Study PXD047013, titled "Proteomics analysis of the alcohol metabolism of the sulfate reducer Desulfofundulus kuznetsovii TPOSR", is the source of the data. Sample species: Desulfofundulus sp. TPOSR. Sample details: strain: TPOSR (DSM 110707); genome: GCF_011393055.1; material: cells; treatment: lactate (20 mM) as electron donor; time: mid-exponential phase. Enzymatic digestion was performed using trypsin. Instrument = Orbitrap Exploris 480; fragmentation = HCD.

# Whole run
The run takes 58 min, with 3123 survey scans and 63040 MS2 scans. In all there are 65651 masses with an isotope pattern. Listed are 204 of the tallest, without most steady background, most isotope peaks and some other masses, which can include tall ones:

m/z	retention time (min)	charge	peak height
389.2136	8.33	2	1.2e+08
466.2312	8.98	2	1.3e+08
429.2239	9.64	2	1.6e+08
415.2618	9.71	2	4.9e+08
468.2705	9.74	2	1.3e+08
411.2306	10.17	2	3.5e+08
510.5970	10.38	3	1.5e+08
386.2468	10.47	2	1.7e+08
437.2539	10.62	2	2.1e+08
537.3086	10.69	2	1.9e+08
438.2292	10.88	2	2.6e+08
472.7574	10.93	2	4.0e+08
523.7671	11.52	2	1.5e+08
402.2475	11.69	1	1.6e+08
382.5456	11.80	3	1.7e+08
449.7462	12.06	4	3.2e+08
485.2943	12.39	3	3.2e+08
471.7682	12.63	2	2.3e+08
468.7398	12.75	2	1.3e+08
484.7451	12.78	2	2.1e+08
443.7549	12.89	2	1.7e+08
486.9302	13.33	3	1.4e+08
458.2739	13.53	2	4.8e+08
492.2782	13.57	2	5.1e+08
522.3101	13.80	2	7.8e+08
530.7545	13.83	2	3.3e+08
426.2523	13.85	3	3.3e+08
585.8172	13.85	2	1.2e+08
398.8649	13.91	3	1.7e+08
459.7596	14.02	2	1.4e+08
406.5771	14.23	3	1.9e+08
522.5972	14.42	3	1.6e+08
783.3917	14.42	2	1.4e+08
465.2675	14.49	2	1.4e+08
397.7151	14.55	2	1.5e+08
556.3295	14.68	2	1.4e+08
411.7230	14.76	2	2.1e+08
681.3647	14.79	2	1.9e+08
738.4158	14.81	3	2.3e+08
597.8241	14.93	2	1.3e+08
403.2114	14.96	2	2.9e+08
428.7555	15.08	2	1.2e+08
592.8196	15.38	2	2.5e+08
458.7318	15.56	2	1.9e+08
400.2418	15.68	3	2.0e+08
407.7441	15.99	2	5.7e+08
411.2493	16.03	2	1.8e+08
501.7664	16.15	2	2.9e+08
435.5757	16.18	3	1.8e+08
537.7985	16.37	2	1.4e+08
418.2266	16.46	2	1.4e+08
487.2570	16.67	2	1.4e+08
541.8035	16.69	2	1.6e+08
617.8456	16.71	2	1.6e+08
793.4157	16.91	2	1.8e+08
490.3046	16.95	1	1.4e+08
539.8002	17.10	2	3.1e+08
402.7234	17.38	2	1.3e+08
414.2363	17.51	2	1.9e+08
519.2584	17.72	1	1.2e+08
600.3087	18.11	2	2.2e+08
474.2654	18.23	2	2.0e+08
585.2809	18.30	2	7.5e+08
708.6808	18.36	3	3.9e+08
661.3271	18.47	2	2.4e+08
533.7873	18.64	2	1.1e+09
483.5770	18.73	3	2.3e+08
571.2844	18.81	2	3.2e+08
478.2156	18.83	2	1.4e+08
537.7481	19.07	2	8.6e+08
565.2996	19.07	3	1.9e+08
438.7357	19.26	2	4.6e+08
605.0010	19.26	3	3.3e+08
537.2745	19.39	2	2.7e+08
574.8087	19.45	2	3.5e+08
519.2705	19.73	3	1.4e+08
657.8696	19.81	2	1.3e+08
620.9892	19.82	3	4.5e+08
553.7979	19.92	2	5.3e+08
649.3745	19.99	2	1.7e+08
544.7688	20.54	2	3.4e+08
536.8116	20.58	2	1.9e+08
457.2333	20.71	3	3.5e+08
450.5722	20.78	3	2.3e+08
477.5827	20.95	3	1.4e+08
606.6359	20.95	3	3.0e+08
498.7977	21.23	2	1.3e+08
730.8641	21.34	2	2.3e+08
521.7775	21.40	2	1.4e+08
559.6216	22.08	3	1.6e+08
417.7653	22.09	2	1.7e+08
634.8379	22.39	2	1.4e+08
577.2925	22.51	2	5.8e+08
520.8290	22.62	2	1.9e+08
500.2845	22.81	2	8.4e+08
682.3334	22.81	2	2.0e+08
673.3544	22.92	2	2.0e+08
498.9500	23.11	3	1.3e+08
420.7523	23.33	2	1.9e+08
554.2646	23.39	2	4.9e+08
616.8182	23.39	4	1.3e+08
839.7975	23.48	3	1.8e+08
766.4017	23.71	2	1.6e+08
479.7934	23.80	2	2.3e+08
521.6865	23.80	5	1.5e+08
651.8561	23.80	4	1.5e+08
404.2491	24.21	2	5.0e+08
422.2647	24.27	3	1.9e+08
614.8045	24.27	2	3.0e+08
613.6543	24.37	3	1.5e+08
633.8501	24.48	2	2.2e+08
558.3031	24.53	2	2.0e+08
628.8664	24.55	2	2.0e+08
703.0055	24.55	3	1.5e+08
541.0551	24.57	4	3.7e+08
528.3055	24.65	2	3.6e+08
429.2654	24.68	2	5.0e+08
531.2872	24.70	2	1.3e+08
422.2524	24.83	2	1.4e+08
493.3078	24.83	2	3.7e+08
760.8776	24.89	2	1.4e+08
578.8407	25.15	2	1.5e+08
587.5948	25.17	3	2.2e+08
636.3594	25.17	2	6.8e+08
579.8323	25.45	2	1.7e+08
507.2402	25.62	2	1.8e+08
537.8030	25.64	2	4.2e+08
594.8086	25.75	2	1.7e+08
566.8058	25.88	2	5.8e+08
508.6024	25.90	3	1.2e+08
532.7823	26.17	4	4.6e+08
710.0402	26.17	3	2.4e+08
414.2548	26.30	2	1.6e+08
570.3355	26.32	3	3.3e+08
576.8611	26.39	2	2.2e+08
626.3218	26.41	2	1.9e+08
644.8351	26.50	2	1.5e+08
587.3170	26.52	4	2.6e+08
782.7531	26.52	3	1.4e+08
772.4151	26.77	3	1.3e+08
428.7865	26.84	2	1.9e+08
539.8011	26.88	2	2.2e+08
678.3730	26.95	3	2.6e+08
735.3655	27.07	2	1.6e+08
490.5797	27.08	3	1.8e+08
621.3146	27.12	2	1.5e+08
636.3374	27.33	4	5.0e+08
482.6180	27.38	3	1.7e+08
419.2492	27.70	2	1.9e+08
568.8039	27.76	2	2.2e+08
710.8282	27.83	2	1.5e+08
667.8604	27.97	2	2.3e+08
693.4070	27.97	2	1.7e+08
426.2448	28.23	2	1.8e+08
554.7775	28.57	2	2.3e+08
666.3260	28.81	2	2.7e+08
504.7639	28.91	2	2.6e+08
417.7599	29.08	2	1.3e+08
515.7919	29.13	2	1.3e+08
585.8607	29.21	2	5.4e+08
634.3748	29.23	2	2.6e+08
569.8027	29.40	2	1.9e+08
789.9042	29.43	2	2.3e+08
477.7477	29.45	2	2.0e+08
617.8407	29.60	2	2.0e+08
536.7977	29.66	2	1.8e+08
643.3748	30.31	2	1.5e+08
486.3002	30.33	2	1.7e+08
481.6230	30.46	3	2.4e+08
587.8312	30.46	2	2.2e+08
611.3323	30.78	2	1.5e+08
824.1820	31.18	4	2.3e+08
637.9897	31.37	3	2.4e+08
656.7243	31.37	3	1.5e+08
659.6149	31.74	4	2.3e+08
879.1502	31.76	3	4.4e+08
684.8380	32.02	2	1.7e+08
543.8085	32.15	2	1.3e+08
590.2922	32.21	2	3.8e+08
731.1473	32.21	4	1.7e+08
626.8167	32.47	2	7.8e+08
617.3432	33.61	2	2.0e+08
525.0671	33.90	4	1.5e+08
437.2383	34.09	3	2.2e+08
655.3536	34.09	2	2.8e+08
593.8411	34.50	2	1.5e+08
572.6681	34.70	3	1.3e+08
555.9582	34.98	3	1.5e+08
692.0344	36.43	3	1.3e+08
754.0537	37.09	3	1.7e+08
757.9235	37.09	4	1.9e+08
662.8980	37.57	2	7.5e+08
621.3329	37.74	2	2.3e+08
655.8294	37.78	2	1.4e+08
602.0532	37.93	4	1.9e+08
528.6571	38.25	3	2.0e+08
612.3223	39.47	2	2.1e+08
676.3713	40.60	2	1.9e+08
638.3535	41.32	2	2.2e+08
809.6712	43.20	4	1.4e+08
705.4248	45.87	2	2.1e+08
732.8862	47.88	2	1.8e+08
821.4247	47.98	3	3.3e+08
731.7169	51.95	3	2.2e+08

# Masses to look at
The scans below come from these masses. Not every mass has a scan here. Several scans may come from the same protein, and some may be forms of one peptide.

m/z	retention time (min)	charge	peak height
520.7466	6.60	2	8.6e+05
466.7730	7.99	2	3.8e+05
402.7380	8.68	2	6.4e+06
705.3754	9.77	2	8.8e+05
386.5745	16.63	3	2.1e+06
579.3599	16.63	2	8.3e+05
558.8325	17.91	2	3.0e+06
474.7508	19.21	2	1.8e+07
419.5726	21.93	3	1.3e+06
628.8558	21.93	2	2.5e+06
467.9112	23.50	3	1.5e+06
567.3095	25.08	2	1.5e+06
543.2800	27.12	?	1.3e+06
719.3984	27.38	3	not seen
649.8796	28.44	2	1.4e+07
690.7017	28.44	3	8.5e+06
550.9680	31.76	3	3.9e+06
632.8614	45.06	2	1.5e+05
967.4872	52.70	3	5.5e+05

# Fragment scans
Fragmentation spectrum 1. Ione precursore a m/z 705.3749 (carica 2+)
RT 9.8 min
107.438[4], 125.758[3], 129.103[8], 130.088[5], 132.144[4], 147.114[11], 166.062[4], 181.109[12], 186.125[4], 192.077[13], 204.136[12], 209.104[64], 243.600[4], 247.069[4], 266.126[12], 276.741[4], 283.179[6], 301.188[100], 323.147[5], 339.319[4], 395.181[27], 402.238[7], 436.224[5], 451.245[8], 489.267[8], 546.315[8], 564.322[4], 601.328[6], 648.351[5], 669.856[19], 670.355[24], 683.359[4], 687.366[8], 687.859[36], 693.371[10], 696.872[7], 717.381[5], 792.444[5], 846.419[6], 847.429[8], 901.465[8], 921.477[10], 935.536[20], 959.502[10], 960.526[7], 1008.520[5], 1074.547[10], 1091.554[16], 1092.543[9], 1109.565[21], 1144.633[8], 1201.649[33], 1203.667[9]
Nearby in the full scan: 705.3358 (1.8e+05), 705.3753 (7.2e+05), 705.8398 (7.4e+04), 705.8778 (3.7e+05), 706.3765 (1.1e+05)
Potential peptides:
#1 AHGGKIEVESTPGK | almost certain
From: histidine kinase (SAMN02745219_00661, A0A1M6CFJ7, Desulfofundulus thermosubterraneus)
Fragment matches:
147.114: y1
204.136: y2
301.188: y3
402.238: y4
489.267: y5
717.381: y7
846.419: y8
959.502: y9
1144.633: y11
1201.649: y12
601.328: y12 2+
669.856: y13 2+
209.104: b2
266.126: b3
323.147: b4
451.245: b5
564.322: b6
693.371: b7
792.444: b8
921.477: b9
1008.520: b10
1109.565: b11
129.103: y1-H2O
130.088: y1-NH3
186.125: y2-H2O
283.179: y3-H2O
546.315: b6-H2O
1091.554: b11-H2O
1092.543: b11-NH3
181.109: a2
696.872: parent-NH3 2+
670.355: y13 2+ 13C

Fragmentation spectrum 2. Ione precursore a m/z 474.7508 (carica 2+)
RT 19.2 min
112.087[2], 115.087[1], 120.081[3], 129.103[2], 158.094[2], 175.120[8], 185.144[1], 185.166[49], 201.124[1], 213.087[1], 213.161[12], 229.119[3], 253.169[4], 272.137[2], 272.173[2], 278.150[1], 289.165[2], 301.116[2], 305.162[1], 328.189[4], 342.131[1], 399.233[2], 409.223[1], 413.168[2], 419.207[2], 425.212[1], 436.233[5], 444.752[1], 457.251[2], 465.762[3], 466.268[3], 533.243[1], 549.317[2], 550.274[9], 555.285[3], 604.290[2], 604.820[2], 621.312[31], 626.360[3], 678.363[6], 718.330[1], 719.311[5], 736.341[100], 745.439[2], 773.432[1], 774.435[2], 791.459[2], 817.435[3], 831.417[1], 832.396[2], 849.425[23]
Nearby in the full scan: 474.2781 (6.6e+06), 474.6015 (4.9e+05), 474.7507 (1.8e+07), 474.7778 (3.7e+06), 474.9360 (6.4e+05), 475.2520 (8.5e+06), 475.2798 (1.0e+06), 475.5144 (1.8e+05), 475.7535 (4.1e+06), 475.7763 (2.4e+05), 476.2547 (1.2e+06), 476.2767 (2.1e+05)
Potential peptides:
#1 VLDANFNR | almost certain
From: Thiamine-phosphate synthase (thiE, A0A1M6JLT5, Desulfofundulus thermosubterraneus)
Fragment matches:
175.120: y1
289.165: y2
436.233: y3
550.274: y4
621.312: y5
736.341: y6
849.425: y7
425.212: y7 2+
213.161: b2
328.189: b3
158.094: y1-NH3
272.137: y2-NH3
419.207: y3-NH3
533.243: y4-NH3
604.290: y5-NH3
718.330: y6-H2O
719.311: y6-NH3
831.417: y7-H2O
832.396: y7-NH3
185.166: a2
201.124: int. LD-CO
229.119: int. LD
301.116: int. DAN
112.087: imm R-NH3
120.081: imm F
Likely co-fragmented peptide: LRELNFR [z=2] - y4 549.317, b5 626.360, y5 678.363, b6 773.432

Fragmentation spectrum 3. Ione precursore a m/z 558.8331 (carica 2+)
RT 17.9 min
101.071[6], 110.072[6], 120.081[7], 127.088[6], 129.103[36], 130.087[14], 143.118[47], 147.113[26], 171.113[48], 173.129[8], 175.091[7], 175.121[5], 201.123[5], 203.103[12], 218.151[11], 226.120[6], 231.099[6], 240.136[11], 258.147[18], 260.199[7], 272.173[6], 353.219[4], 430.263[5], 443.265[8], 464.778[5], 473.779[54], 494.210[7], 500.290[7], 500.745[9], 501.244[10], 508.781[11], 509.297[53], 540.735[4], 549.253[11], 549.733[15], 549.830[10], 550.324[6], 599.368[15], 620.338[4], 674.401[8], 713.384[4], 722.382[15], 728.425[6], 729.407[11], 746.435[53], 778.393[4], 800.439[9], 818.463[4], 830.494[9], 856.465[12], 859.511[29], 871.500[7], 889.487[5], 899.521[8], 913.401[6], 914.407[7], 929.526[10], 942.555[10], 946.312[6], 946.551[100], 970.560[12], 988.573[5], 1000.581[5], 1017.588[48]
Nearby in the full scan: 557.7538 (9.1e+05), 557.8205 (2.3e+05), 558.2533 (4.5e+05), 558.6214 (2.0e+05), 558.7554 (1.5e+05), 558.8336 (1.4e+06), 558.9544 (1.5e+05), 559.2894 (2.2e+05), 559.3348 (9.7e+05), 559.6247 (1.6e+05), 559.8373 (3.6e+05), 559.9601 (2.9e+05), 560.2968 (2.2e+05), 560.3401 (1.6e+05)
Potential peptides:
#1 VASLFRPQAK | almost certain
From: histidine kinase (SAMN02745219_00661, A0A1M6CFJ7, Desulfofundulus thermosubterraneus)
Fragment matches:
147.113: y1
218.151: y2
443.265: y4
599.368: y5
746.435: y6
859.511: y7
430.263: y7 2+
946.551: y8
473.779: y8 2+
1017.588: y9
509.297: y9 2+
171.113: b2
258.147: b3
674.401: b6
899.521: b8
970.560: b9
129.103: y1-H2O
130.087: y1-NH3
201.123: y2-NH3
729.407: y6-NH3
929.526: y8-NH3
464.778: y8-H2O 2+
240.136: b3-H2O
353.219: b4-H2O
500.290: b5-H2O
143.118: a2
942.555: a9
549.830: parent-H2O 2+
550.324: parent-NH3 2+
226.120: int. PQ
101.071: imm Q
120.081: imm F

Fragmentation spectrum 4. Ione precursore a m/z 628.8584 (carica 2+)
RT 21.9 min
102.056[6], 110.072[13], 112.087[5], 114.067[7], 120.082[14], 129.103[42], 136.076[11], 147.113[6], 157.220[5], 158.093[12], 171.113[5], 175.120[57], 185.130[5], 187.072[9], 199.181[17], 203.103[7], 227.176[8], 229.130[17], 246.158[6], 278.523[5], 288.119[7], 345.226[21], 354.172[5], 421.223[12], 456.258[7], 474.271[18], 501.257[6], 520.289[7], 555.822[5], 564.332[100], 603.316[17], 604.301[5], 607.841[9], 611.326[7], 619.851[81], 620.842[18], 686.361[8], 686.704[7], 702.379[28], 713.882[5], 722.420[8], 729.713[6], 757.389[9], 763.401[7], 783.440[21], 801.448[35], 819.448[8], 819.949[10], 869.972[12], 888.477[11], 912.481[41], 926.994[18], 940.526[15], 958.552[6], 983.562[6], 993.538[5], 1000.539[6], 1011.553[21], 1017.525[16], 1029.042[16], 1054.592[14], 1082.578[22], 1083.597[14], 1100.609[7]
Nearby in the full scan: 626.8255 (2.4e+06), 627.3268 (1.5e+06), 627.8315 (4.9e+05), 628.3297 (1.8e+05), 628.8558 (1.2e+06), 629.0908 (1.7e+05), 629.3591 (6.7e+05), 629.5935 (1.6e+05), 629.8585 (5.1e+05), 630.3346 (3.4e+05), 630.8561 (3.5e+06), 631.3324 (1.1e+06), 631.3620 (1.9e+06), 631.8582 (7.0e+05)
Potential peptides:
#1 EGLRVVEEVAR | highly likely
From: Thiamine-phosphate synthase (thiE, A0A1M6JLT5, Desulfofundulus thermosubterraneus)
Fragment matches:
175.120: y1
246.158: y2
345.226: y3
474.271: y4
603.316: y5
702.379: y6
801.448: y7
564.332: y10 2+
187.072: b2
456.258: b4
783.440: b7
912.481: b8
1011.553: b9
1082.578: b10
158.093: y1-NH3
229.130: y2-NH3
940.526: y8-NH3
555.822: y10-NH3 2+
993.538: b9-H2O
102.056: a1
983.562: a9
1054.592: a10
619.851: parent-H2O 2+
171.113: int. GL
112.087: imm R-NH3

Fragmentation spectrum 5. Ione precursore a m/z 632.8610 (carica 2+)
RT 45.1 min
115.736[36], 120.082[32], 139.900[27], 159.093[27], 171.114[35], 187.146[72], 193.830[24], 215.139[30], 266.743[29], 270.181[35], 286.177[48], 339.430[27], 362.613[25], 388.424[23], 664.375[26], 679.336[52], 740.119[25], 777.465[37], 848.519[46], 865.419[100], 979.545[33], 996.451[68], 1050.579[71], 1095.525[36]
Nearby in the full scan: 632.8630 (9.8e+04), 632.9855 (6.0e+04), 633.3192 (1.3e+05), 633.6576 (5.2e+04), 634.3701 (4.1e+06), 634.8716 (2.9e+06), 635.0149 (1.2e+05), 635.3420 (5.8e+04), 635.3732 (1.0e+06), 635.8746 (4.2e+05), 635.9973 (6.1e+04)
Potential peptides:
#1 TLAMALQFLTR | highly likely
From: Adenosylcobinamide-GDP ribazoletransferase (cobS, A0A1M6BA72, Desulfofundulus thermosubterraneus)
Fragment matches:
664.375: y5
777.465: y6
979.545: y8
1050.579: y9
215.139: b2
286.177: b3
187.146: a2
120.082: imm F

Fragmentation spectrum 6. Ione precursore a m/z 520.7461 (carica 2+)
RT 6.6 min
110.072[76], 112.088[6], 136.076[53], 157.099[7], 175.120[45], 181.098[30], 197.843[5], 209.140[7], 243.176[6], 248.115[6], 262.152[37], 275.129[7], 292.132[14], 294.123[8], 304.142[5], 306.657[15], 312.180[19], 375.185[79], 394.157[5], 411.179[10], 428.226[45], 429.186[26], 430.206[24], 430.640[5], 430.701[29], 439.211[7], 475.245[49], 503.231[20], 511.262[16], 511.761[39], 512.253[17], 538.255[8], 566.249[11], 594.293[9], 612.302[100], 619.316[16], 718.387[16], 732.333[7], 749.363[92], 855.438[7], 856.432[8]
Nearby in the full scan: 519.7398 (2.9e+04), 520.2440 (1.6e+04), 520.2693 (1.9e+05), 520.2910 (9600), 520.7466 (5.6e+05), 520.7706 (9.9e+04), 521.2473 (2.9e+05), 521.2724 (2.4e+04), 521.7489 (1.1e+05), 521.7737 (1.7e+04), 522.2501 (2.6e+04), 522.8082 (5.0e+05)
Potential peptides:
#1 YQHHYHR | almost certain
From: HAD-IA family hydrolase (GFC01_11835, A0A6N7IU06, Desulfofundulus thermobenzoicus)
Fragment matches:
175.120: y1
312.180: y2
475.245: y3
612.302: y4
306.657: y4 2+
749.363: y5
375.185: y5 2+
439.211: y6 2+
292.132: b2
429.186: b3
566.249: b4
594.293: y4-H2O
732.333: y5-NH3
430.701: y6-NH3 2+
411.179: b3-H2O
538.255: a4
110.072: imm H
112.088: imm R-NH3
136.076: imm Y

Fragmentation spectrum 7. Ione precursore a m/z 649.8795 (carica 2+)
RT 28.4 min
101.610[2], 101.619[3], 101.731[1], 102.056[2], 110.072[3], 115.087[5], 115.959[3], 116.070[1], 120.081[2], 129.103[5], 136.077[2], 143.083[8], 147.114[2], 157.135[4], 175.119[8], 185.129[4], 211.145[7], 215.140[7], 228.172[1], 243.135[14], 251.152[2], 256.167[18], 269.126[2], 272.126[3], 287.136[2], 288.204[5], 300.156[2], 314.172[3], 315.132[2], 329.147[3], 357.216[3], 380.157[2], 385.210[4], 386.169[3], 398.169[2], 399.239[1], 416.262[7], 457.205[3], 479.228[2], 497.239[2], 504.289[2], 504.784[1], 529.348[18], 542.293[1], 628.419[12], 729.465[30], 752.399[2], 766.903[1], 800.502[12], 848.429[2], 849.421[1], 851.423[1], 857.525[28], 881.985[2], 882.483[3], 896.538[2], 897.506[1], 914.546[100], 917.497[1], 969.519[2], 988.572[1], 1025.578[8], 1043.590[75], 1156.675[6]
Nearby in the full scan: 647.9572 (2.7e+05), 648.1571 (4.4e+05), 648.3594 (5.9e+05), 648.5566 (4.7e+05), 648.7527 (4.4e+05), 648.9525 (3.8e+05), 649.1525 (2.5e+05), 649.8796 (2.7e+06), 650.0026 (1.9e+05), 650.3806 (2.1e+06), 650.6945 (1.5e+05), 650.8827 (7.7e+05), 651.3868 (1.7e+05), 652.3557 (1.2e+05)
Potential peptides:
#1 AAIEGGATVIQLR | almost certain
From: Thiamine-phosphate synthase (thiE, A0A1M6JLT5, Desulfofundulus thermosubterraneus)
Fragment matches:
175.119: y1
288.204: y2
416.262: y3
529.348: y4
628.419: y5
729.465: y6
800.502: y7
857.525: y8
914.546: y9
1043.590: y10
1156.675: y11
143.083: b2
256.167: b3
385.210: b4
399.239: y3-NH3
896.538: y9-H2O
1025.578: y10-H2O
752.399: b9-H2O
115.087: a2
228.172: a3
357.216: a4
157.135: int. AI-CO
185.129: int. AI
215.140: int. IE-CO
243.135: int. IE
287.136: int. GGAT
300.156: int. IEG
314.172: int. AIE
315.132: int. EGGA
102.056: imm E

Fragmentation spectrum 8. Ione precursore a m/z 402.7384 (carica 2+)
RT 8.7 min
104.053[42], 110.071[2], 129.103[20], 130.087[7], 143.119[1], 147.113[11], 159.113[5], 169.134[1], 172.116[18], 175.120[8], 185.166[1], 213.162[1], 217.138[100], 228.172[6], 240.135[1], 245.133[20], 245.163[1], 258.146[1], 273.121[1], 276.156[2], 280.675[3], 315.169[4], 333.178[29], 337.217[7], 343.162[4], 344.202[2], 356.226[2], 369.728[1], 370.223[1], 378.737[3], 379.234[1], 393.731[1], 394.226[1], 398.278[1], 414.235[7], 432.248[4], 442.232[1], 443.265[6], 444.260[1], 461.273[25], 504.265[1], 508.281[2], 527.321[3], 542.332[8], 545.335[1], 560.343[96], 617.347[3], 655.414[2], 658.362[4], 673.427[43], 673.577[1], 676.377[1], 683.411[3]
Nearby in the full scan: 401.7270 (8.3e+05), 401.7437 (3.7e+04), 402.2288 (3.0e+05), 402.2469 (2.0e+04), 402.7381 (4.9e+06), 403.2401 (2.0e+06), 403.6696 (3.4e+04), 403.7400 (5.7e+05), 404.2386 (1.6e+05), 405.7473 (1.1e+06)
Potential peptides:
#1 MIVKGEK | almost certain
From: a variant or close relative of Predicted transcriptional regulator with C-terminal CBS domains (SAMN02745219_02273, A0A1M6ICU8, Desulfofundulus thermosubterraneus)
Fragment matches:
147.113: y1
276.156: y2
333.178: y3
461.273: y4
560.343: y5
280.675: y5 2+
673.427: y6
337.217: y6 2+
245.133: b2
344.202: b3
658.362: b6
129.103: y1-H2O
130.087: y1-NH3
258.146: y2-H2O
315.169: y3-H2O
443.265: y4-H2O
542.332: y5-H2O
655.414: y6-H2O
217.138: a2
393.731: parent-H2O 2+
394.226: parent-NH3 2+
185.166: int. IV-CO
213.162: int. IV
228.172: int. VK
398.278: int. IVKG
414.235: int. VKGE
104.053: imm M

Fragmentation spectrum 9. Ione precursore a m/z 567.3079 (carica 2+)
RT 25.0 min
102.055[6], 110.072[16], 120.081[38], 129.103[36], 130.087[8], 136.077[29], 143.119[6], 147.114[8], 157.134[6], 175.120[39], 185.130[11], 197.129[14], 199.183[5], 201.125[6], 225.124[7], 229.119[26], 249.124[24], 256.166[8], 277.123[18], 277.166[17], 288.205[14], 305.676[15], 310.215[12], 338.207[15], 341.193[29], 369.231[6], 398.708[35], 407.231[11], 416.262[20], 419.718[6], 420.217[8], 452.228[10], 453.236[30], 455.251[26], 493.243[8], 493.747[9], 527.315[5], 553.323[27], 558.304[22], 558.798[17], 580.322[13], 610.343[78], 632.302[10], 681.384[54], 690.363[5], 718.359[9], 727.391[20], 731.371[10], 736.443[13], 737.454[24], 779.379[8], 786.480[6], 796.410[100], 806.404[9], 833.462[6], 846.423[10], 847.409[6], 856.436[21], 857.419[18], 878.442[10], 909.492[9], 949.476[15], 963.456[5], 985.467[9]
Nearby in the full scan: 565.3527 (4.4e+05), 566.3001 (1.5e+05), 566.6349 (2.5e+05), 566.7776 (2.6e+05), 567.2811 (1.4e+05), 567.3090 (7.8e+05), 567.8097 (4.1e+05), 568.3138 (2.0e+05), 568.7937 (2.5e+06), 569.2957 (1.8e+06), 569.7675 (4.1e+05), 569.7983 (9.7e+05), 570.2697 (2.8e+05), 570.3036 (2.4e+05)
Potential peptides:
#1 [-17.0265]-QLIDAGHQLR | almost certain
From: Thiamine-phosphate synthase (thiE, A0A1M6JLT5, Desulfofundulus thermosubterraneus)
Fragment matches:
175.120: y1
288.205: y2
416.262: y3
553.323: y4
610.343: y5
305.676: y5 2+
681.384: y6
341.193: y6 2+
796.410: y7
398.708: y7 2+
909.492: y8
455.251: y8 2+
225.124: b2
338.207: b3
453.236: b4
718.359: b7
779.379: y7-NH3
197.129: a2
310.215: a3
690.363: a7
558.304: parent-H2O 2+
558.798: parent-NH3 2+
201.125: int. ID-CO
229.119: int. ID
110.072: imm H

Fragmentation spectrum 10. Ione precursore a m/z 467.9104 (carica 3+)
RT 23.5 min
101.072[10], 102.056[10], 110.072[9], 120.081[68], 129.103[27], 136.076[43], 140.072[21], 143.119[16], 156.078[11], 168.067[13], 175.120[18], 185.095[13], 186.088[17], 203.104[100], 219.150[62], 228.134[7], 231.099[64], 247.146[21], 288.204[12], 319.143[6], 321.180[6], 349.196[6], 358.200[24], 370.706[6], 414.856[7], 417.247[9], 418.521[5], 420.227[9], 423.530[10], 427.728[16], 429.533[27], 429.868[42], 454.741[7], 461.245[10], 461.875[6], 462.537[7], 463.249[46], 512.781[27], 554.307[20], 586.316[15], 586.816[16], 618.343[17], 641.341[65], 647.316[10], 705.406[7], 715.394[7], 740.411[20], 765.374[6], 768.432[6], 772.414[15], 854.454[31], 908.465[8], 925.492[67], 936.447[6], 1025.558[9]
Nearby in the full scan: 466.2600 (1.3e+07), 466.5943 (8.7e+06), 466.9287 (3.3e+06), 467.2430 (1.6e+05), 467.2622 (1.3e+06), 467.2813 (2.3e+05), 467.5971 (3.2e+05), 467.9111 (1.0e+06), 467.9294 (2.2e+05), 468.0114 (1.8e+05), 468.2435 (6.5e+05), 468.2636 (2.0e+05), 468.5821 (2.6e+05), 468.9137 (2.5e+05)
Potential peptides:
#1 TEFVANVSHELR | almost certain
From: histidine kinase (SAMN02745219_00661, A0A1M6CFJ7, Desulfofundulus thermosubterraneus)
Fragment matches:
175.120: y1
288.204: y2
417.247: y3
554.307: y4
641.341: y5
740.411: y6
370.706: y6 2+
854.454: y7
427.728: y7 2+
925.492: y8
463.249: y8 2+
512.781: y9 2+
586.316: y10 2+
231.099: b2
908.465: y8-NH3
454.741: y8-NH3 2+
203.104: a2
186.088: int. AN
219.150: int. FV-CO
247.146: int. FV
102.056: imm E
110.072: imm H
120.081: imm F
586.816: y10 2+ 13C

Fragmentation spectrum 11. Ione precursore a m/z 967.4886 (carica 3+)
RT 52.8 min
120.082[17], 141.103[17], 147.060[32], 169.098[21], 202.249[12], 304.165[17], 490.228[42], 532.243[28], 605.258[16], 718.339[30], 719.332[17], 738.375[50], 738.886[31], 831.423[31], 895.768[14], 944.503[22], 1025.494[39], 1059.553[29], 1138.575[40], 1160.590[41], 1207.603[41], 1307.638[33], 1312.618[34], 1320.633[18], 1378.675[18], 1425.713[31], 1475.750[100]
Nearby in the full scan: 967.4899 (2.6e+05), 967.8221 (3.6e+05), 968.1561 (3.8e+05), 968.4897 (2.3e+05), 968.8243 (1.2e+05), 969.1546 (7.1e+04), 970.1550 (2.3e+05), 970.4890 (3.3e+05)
Potential peptides:
#1 GFVAPHGMDLIC[+71.0371]IPAFTDIIIDGEER | almost certain
From: Stage V sporulation protein S (SAMN02745219_00352, A0A1M6B960, Desulfofundulus thermosubterraneus)
Fragment matches:
490.228: y4
605.258: y5
718.339: y6
831.423: y7
944.503: y8
1160.590: y10
1307.638: y11
1378.675: y12
1475.750: y13
738.375: y13 2+
304.165: b3
1025.494: b10
1138.575: b11
1312.618: b12
1425.713: b13
141.103: int. AP-CO
169.098: int. AP
532.243: int. PAFTD
120.082: imm F

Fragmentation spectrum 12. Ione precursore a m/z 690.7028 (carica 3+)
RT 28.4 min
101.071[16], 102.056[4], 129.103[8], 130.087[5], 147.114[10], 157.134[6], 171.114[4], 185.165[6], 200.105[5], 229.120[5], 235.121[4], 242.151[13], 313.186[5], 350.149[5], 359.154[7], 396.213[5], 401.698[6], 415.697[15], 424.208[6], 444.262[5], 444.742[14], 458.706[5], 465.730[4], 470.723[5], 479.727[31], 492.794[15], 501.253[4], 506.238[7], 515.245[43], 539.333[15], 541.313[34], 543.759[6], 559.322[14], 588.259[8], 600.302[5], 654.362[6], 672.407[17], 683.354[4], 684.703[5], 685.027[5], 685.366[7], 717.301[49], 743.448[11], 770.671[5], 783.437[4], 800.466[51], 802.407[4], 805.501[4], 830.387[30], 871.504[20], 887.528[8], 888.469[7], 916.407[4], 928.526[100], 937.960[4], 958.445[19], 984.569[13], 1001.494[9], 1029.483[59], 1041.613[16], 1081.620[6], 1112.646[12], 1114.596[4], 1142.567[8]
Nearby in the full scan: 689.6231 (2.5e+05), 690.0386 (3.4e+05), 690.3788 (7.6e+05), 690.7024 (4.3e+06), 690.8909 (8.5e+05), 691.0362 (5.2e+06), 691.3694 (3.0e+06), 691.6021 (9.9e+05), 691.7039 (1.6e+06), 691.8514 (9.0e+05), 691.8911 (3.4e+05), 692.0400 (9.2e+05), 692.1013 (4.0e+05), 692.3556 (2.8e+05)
Potential peptides:
#1 ERGC[+71.0371]AEIQAIGAGALNQAVK | almost certain
From: Stage V sporulation protein S (SAMN02745219_00352, A0A1M6B960, Desulfofundulus thermosubterraneus)
Fragment matches:
147.114: y1
559.322: y5
672.407: y6
743.448: y7
800.466: y8
871.504: y9
928.526: y10
1041.613: y11
1112.646: y12
588.259: b5
717.301: b6
359.154: b6 2+
830.387: b7
415.697: b7 2+
958.445: b8
479.727: b8 2+
1029.483: b9
515.245: b9 2+
1142.567: b10
600.302: b11 2+
129.103: y1-H2O
130.087: y1-NH3
783.437: y8-NH3
350.149: b6-H2O 2+
470.723: b8-H2O 2+
506.238: b9-H2O 2+
102.056: a1
1001.494: a9
684.703: parent-H2O 3+
685.027: parent-NH3 3+
171.114: int. IG
200.105: int. QA
242.151: int. IQ
313.186: int. IQA
101.071: imm Q
685.366: parent-NH3 3+ 13C

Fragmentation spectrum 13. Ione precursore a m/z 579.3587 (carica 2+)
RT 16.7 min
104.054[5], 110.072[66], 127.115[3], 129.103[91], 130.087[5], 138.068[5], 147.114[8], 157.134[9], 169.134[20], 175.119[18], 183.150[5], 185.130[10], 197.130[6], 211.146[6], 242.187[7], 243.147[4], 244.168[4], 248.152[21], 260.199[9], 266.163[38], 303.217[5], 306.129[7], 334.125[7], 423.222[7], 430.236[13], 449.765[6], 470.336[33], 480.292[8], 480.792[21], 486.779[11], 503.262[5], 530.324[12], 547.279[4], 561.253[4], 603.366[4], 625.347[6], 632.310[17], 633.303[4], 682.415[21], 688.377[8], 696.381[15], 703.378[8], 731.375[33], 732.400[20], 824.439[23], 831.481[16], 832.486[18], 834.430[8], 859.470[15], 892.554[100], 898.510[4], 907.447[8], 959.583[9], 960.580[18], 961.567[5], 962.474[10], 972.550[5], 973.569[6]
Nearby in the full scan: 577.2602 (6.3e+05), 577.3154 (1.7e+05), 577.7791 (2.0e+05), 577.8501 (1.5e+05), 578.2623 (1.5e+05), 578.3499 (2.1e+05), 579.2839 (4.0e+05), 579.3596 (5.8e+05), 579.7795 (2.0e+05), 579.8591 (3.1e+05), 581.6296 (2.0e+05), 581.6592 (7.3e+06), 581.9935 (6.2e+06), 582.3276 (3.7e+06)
Potential peptides:
#1 HKPLPDPILK | almost certain
From: HAD-IA family hydrolase (GFC01_11835, A0A6N7IU06, Desulfofundulus thermobenzoicus)
Fragment matches:
147.114: y1
260.199: y2
470.336: y4
682.415: y6
892.554: y8
266.163: b2
688.377: b6
898.510: b8
449.765: b8 2+
129.103: y1-H2O
130.087: y1-NH3
242.187: y2-H2O
248.152: b2-H2O
110.072: imm H

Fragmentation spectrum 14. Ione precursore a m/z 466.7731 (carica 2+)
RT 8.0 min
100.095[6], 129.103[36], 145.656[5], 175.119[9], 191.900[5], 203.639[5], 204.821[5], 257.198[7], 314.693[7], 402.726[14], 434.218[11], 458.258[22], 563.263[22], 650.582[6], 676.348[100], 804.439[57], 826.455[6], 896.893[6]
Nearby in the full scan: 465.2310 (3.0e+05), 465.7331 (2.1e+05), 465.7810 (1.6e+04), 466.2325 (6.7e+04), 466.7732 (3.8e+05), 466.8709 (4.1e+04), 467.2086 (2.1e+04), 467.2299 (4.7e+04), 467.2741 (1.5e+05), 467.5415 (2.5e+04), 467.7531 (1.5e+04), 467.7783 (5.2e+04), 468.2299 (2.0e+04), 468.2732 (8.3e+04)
Potential peptides:
#1 KKLEQMR | almost certain
From: histidine kinase (SAMN02745219_00661, A0A1M6CFJ7, Desulfofundulus thermosubterraneus)
Fragment matches:
175.119: y1
434.218: y3
563.263: y4
676.348: y5
804.439: y6
402.726: y6 2+
257.198: b2
458.258: parent-NH3 2+

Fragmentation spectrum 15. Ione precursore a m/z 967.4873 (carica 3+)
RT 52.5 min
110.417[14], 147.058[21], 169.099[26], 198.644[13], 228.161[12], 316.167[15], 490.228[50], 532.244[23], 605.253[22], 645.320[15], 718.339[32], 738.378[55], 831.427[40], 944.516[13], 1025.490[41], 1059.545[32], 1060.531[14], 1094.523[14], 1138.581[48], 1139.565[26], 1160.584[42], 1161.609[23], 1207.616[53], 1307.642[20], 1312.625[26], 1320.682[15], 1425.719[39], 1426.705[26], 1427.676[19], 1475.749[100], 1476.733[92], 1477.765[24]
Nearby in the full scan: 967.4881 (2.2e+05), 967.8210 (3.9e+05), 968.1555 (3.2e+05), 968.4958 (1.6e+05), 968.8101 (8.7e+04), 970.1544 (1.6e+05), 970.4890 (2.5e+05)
Same precursor as scan 11 and at about the same time. Shared peaks include that scan's y5, y6, y7, y8, y10, y11, y13 and y13 2+.
Potential peptides:
#1 GFVAPHGMDLIC[+71.0371]IPAFTDIIIDGEER | highly likely
From: Stage V sporulation protein S (SAMN02745219_00352, A0A1M6B960, Desulfofundulus thermosubterraneus)
Fragment matches:
490.228: y4
605.253: y5
718.339: y6
831.427: y7
944.516: y8
1059.545: y9
1160.584: y10
1307.642: y11
1475.749: y13
738.378: y13 2+
1025.490: b10
1138.581: b11
1312.625: b12
1425.719: b13
645.320: y11-H2O 2+
169.099: int. AP
316.167: int. PAF
532.244: int. PAFTD

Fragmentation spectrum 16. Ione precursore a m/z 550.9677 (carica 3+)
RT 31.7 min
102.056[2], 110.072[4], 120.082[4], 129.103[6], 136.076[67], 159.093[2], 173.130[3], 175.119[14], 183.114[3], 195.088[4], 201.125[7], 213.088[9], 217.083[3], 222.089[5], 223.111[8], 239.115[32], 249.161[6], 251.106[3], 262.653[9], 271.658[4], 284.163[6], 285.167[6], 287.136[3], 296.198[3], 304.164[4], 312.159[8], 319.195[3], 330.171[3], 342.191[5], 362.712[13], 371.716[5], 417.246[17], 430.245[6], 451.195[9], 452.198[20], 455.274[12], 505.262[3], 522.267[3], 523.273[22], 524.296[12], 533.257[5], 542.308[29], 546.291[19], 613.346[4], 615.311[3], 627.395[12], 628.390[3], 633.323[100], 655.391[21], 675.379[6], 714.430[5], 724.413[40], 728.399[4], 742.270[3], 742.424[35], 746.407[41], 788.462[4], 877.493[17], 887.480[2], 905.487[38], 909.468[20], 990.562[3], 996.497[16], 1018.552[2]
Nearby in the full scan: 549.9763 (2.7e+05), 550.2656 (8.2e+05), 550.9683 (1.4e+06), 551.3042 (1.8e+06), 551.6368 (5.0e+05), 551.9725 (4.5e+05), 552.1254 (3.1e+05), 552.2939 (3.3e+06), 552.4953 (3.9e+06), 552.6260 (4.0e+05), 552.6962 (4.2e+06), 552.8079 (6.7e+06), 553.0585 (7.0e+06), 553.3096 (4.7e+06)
Potential peptides:
#1 RANLSLSYLSEIER | almost certain
From: Predicted transcriptional regulator with C-terminal CBS domains (SAMN02745219_02273, A0A1M6ICU8, Desulfofundulus thermosubterraneus)
Fragment matches:
175.119: y1
304.164: y2
417.246: y3
546.291: y4
633.323: y5
746.407: y6
909.468: y7
996.497: y8
342.191: b3
455.274: b4
542.308: b5
271.658: b5 2+
655.391: b6
742.424: b7
371.716: b7 2+
905.487: b8
287.136: y2-NH3
615.311: y5-H2O
728.399: y6-H2O
524.296: b5-H2O
262.653: b5-H2O 2+
319.195: b6-H2O 2+
724.413: b7-H2O
362.712: b7-H2O 2+
887.480: b8-H2O
627.395: a6
714.430: a7
877.493: a8
173.130: int. LS-CO
183.114: int. LS-H2O
201.125: int. LS
217.083: int. SE
223.111: int. SY-CO
251.106: int. SY
102.056: imm E
136.076: imm Y

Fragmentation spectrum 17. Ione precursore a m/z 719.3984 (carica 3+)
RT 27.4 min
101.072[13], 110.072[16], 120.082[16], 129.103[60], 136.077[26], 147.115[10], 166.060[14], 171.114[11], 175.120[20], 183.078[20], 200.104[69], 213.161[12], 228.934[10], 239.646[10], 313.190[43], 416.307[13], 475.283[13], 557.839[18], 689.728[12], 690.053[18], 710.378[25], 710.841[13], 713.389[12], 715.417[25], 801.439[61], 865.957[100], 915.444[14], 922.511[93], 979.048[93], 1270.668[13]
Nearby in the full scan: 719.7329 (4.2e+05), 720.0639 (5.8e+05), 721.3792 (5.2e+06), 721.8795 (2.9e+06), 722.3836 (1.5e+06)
Potential peptides:
#1 AQLIEGDVTDRGLSLGDKIR | highly likely
From: Predicted transcriptional regulator with C-terminal CBS domains (SAMN02745219_02273, A0A1M6ICU8, Desulfofundulus thermosubterraneus)
Fragment matches:
175.120: y1
416.307: y3
557.839: y10 2+
715.417: y13 2+
801.439: y15 2+
865.957: y16 2+
922.511: y17 2+
979.048: y18 2+
200.104: b2
313.190: b3
183.078: b2-NH3
713.389: parent-H2O 3+
171.114: int. GL
101.072: imm Q

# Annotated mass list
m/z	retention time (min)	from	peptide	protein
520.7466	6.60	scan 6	YQHHYHR	HAD-IA family hydrolase (A0A6N7IU06)
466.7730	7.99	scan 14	KKLEQMR	histidine kinase (A0A1M6CFJ7)
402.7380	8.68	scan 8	MIVKGEK	a variant or close relative of Predicted transcriptional regulator with C-terminal CBS domains (A0A1M6ICU8)
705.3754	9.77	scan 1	AHGGKIEVESTPGK	histidine kinase (A0A1M6CFJ7)
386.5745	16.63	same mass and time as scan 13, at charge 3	HKPLPDPILK	HAD-IA family hydrolase (A0A6N7IU06)
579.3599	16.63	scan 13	HKPLPDPILK	HAD-IA family hydrolase (A0A6N7IU06)
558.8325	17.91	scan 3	VASLFRPQAK	histidine kinase (A0A1M6CFJ7)
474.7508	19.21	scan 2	VLDANFNR	thiE
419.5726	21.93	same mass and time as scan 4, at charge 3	EGLRVVEEVAR	thiE
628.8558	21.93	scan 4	EGLRVVEEVAR	thiE
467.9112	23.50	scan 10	TEFVANVSHELR	histidine kinase (A0A1M6CFJ7)
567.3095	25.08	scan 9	[-17.0265]-QLIDAGHQLR	thiE
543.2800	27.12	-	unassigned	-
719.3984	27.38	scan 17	AQLIEGDVTDRGLSLGDKIR	Predicted transcriptional regulator with C-terminal CBS domains (A0A1M6ICU8)
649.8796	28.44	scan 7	AAIEGGATVIQLR	thiE
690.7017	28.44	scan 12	ERGC[+71.0371]AEIQAIGAGALNQAVK	Stage V sporulation protein S (A0A1M6B960)
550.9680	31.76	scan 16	RANLSLSYLSEIER	Predicted transcriptional regulator with C-terminal CBS domains (A0A1M6ICU8)
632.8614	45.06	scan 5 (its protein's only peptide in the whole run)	TLAMALQFLTR	cobS (rests on one peptide)
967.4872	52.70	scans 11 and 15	GFVAPHGMDLIC[+71.0371]IPAFTDIIIDGEER	Stage V sporulation protein S (A0A1M6B960)

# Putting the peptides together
- Scans 1, 3, 10 and 14: 4 peptides of histidine kinase (SAMN02745219_00661, A0A1M6CFJ7, Desulfofundulus thermosubterraneus). These scans cover residues 229-247, 319-328 and 434-447 of its 463 residues.
- Scans 2, 4, 7 and 9: 4 peptides of Thiamine-phosphate synthase (thiE, A0A1M6JLT5, Desulfofundulus thermosubterraneus). These scans cover residues 66-73, 76-86, 235-247 and 255-264 of its 421 residues.
- Scans 6 and 13: 2 peptides of HAD-IA family hydrolase (GFC01_11835, A0A6N7IU06, Desulfofundulus thermobenzoicus). These scans cover residues 68-74 and 136-145 of its 220 residues.
- Scans 8, 16 and 17: 3 peptides of Predicted transcriptional regulator with C-terminal CBS domains (SAMN02745219_02273, A0A1M6ICU8, Desulfofundulus thermosubterraneus) or of its close relatives.
- Scans 11, 12 and 15: 2 peptides of Stage V sporulation protein S (SAMN02745219_00352, A0A1M6B960, Desulfofundulus thermosubterraneus). These scans cover residues 25-44 and 51-76 of its 86 residues.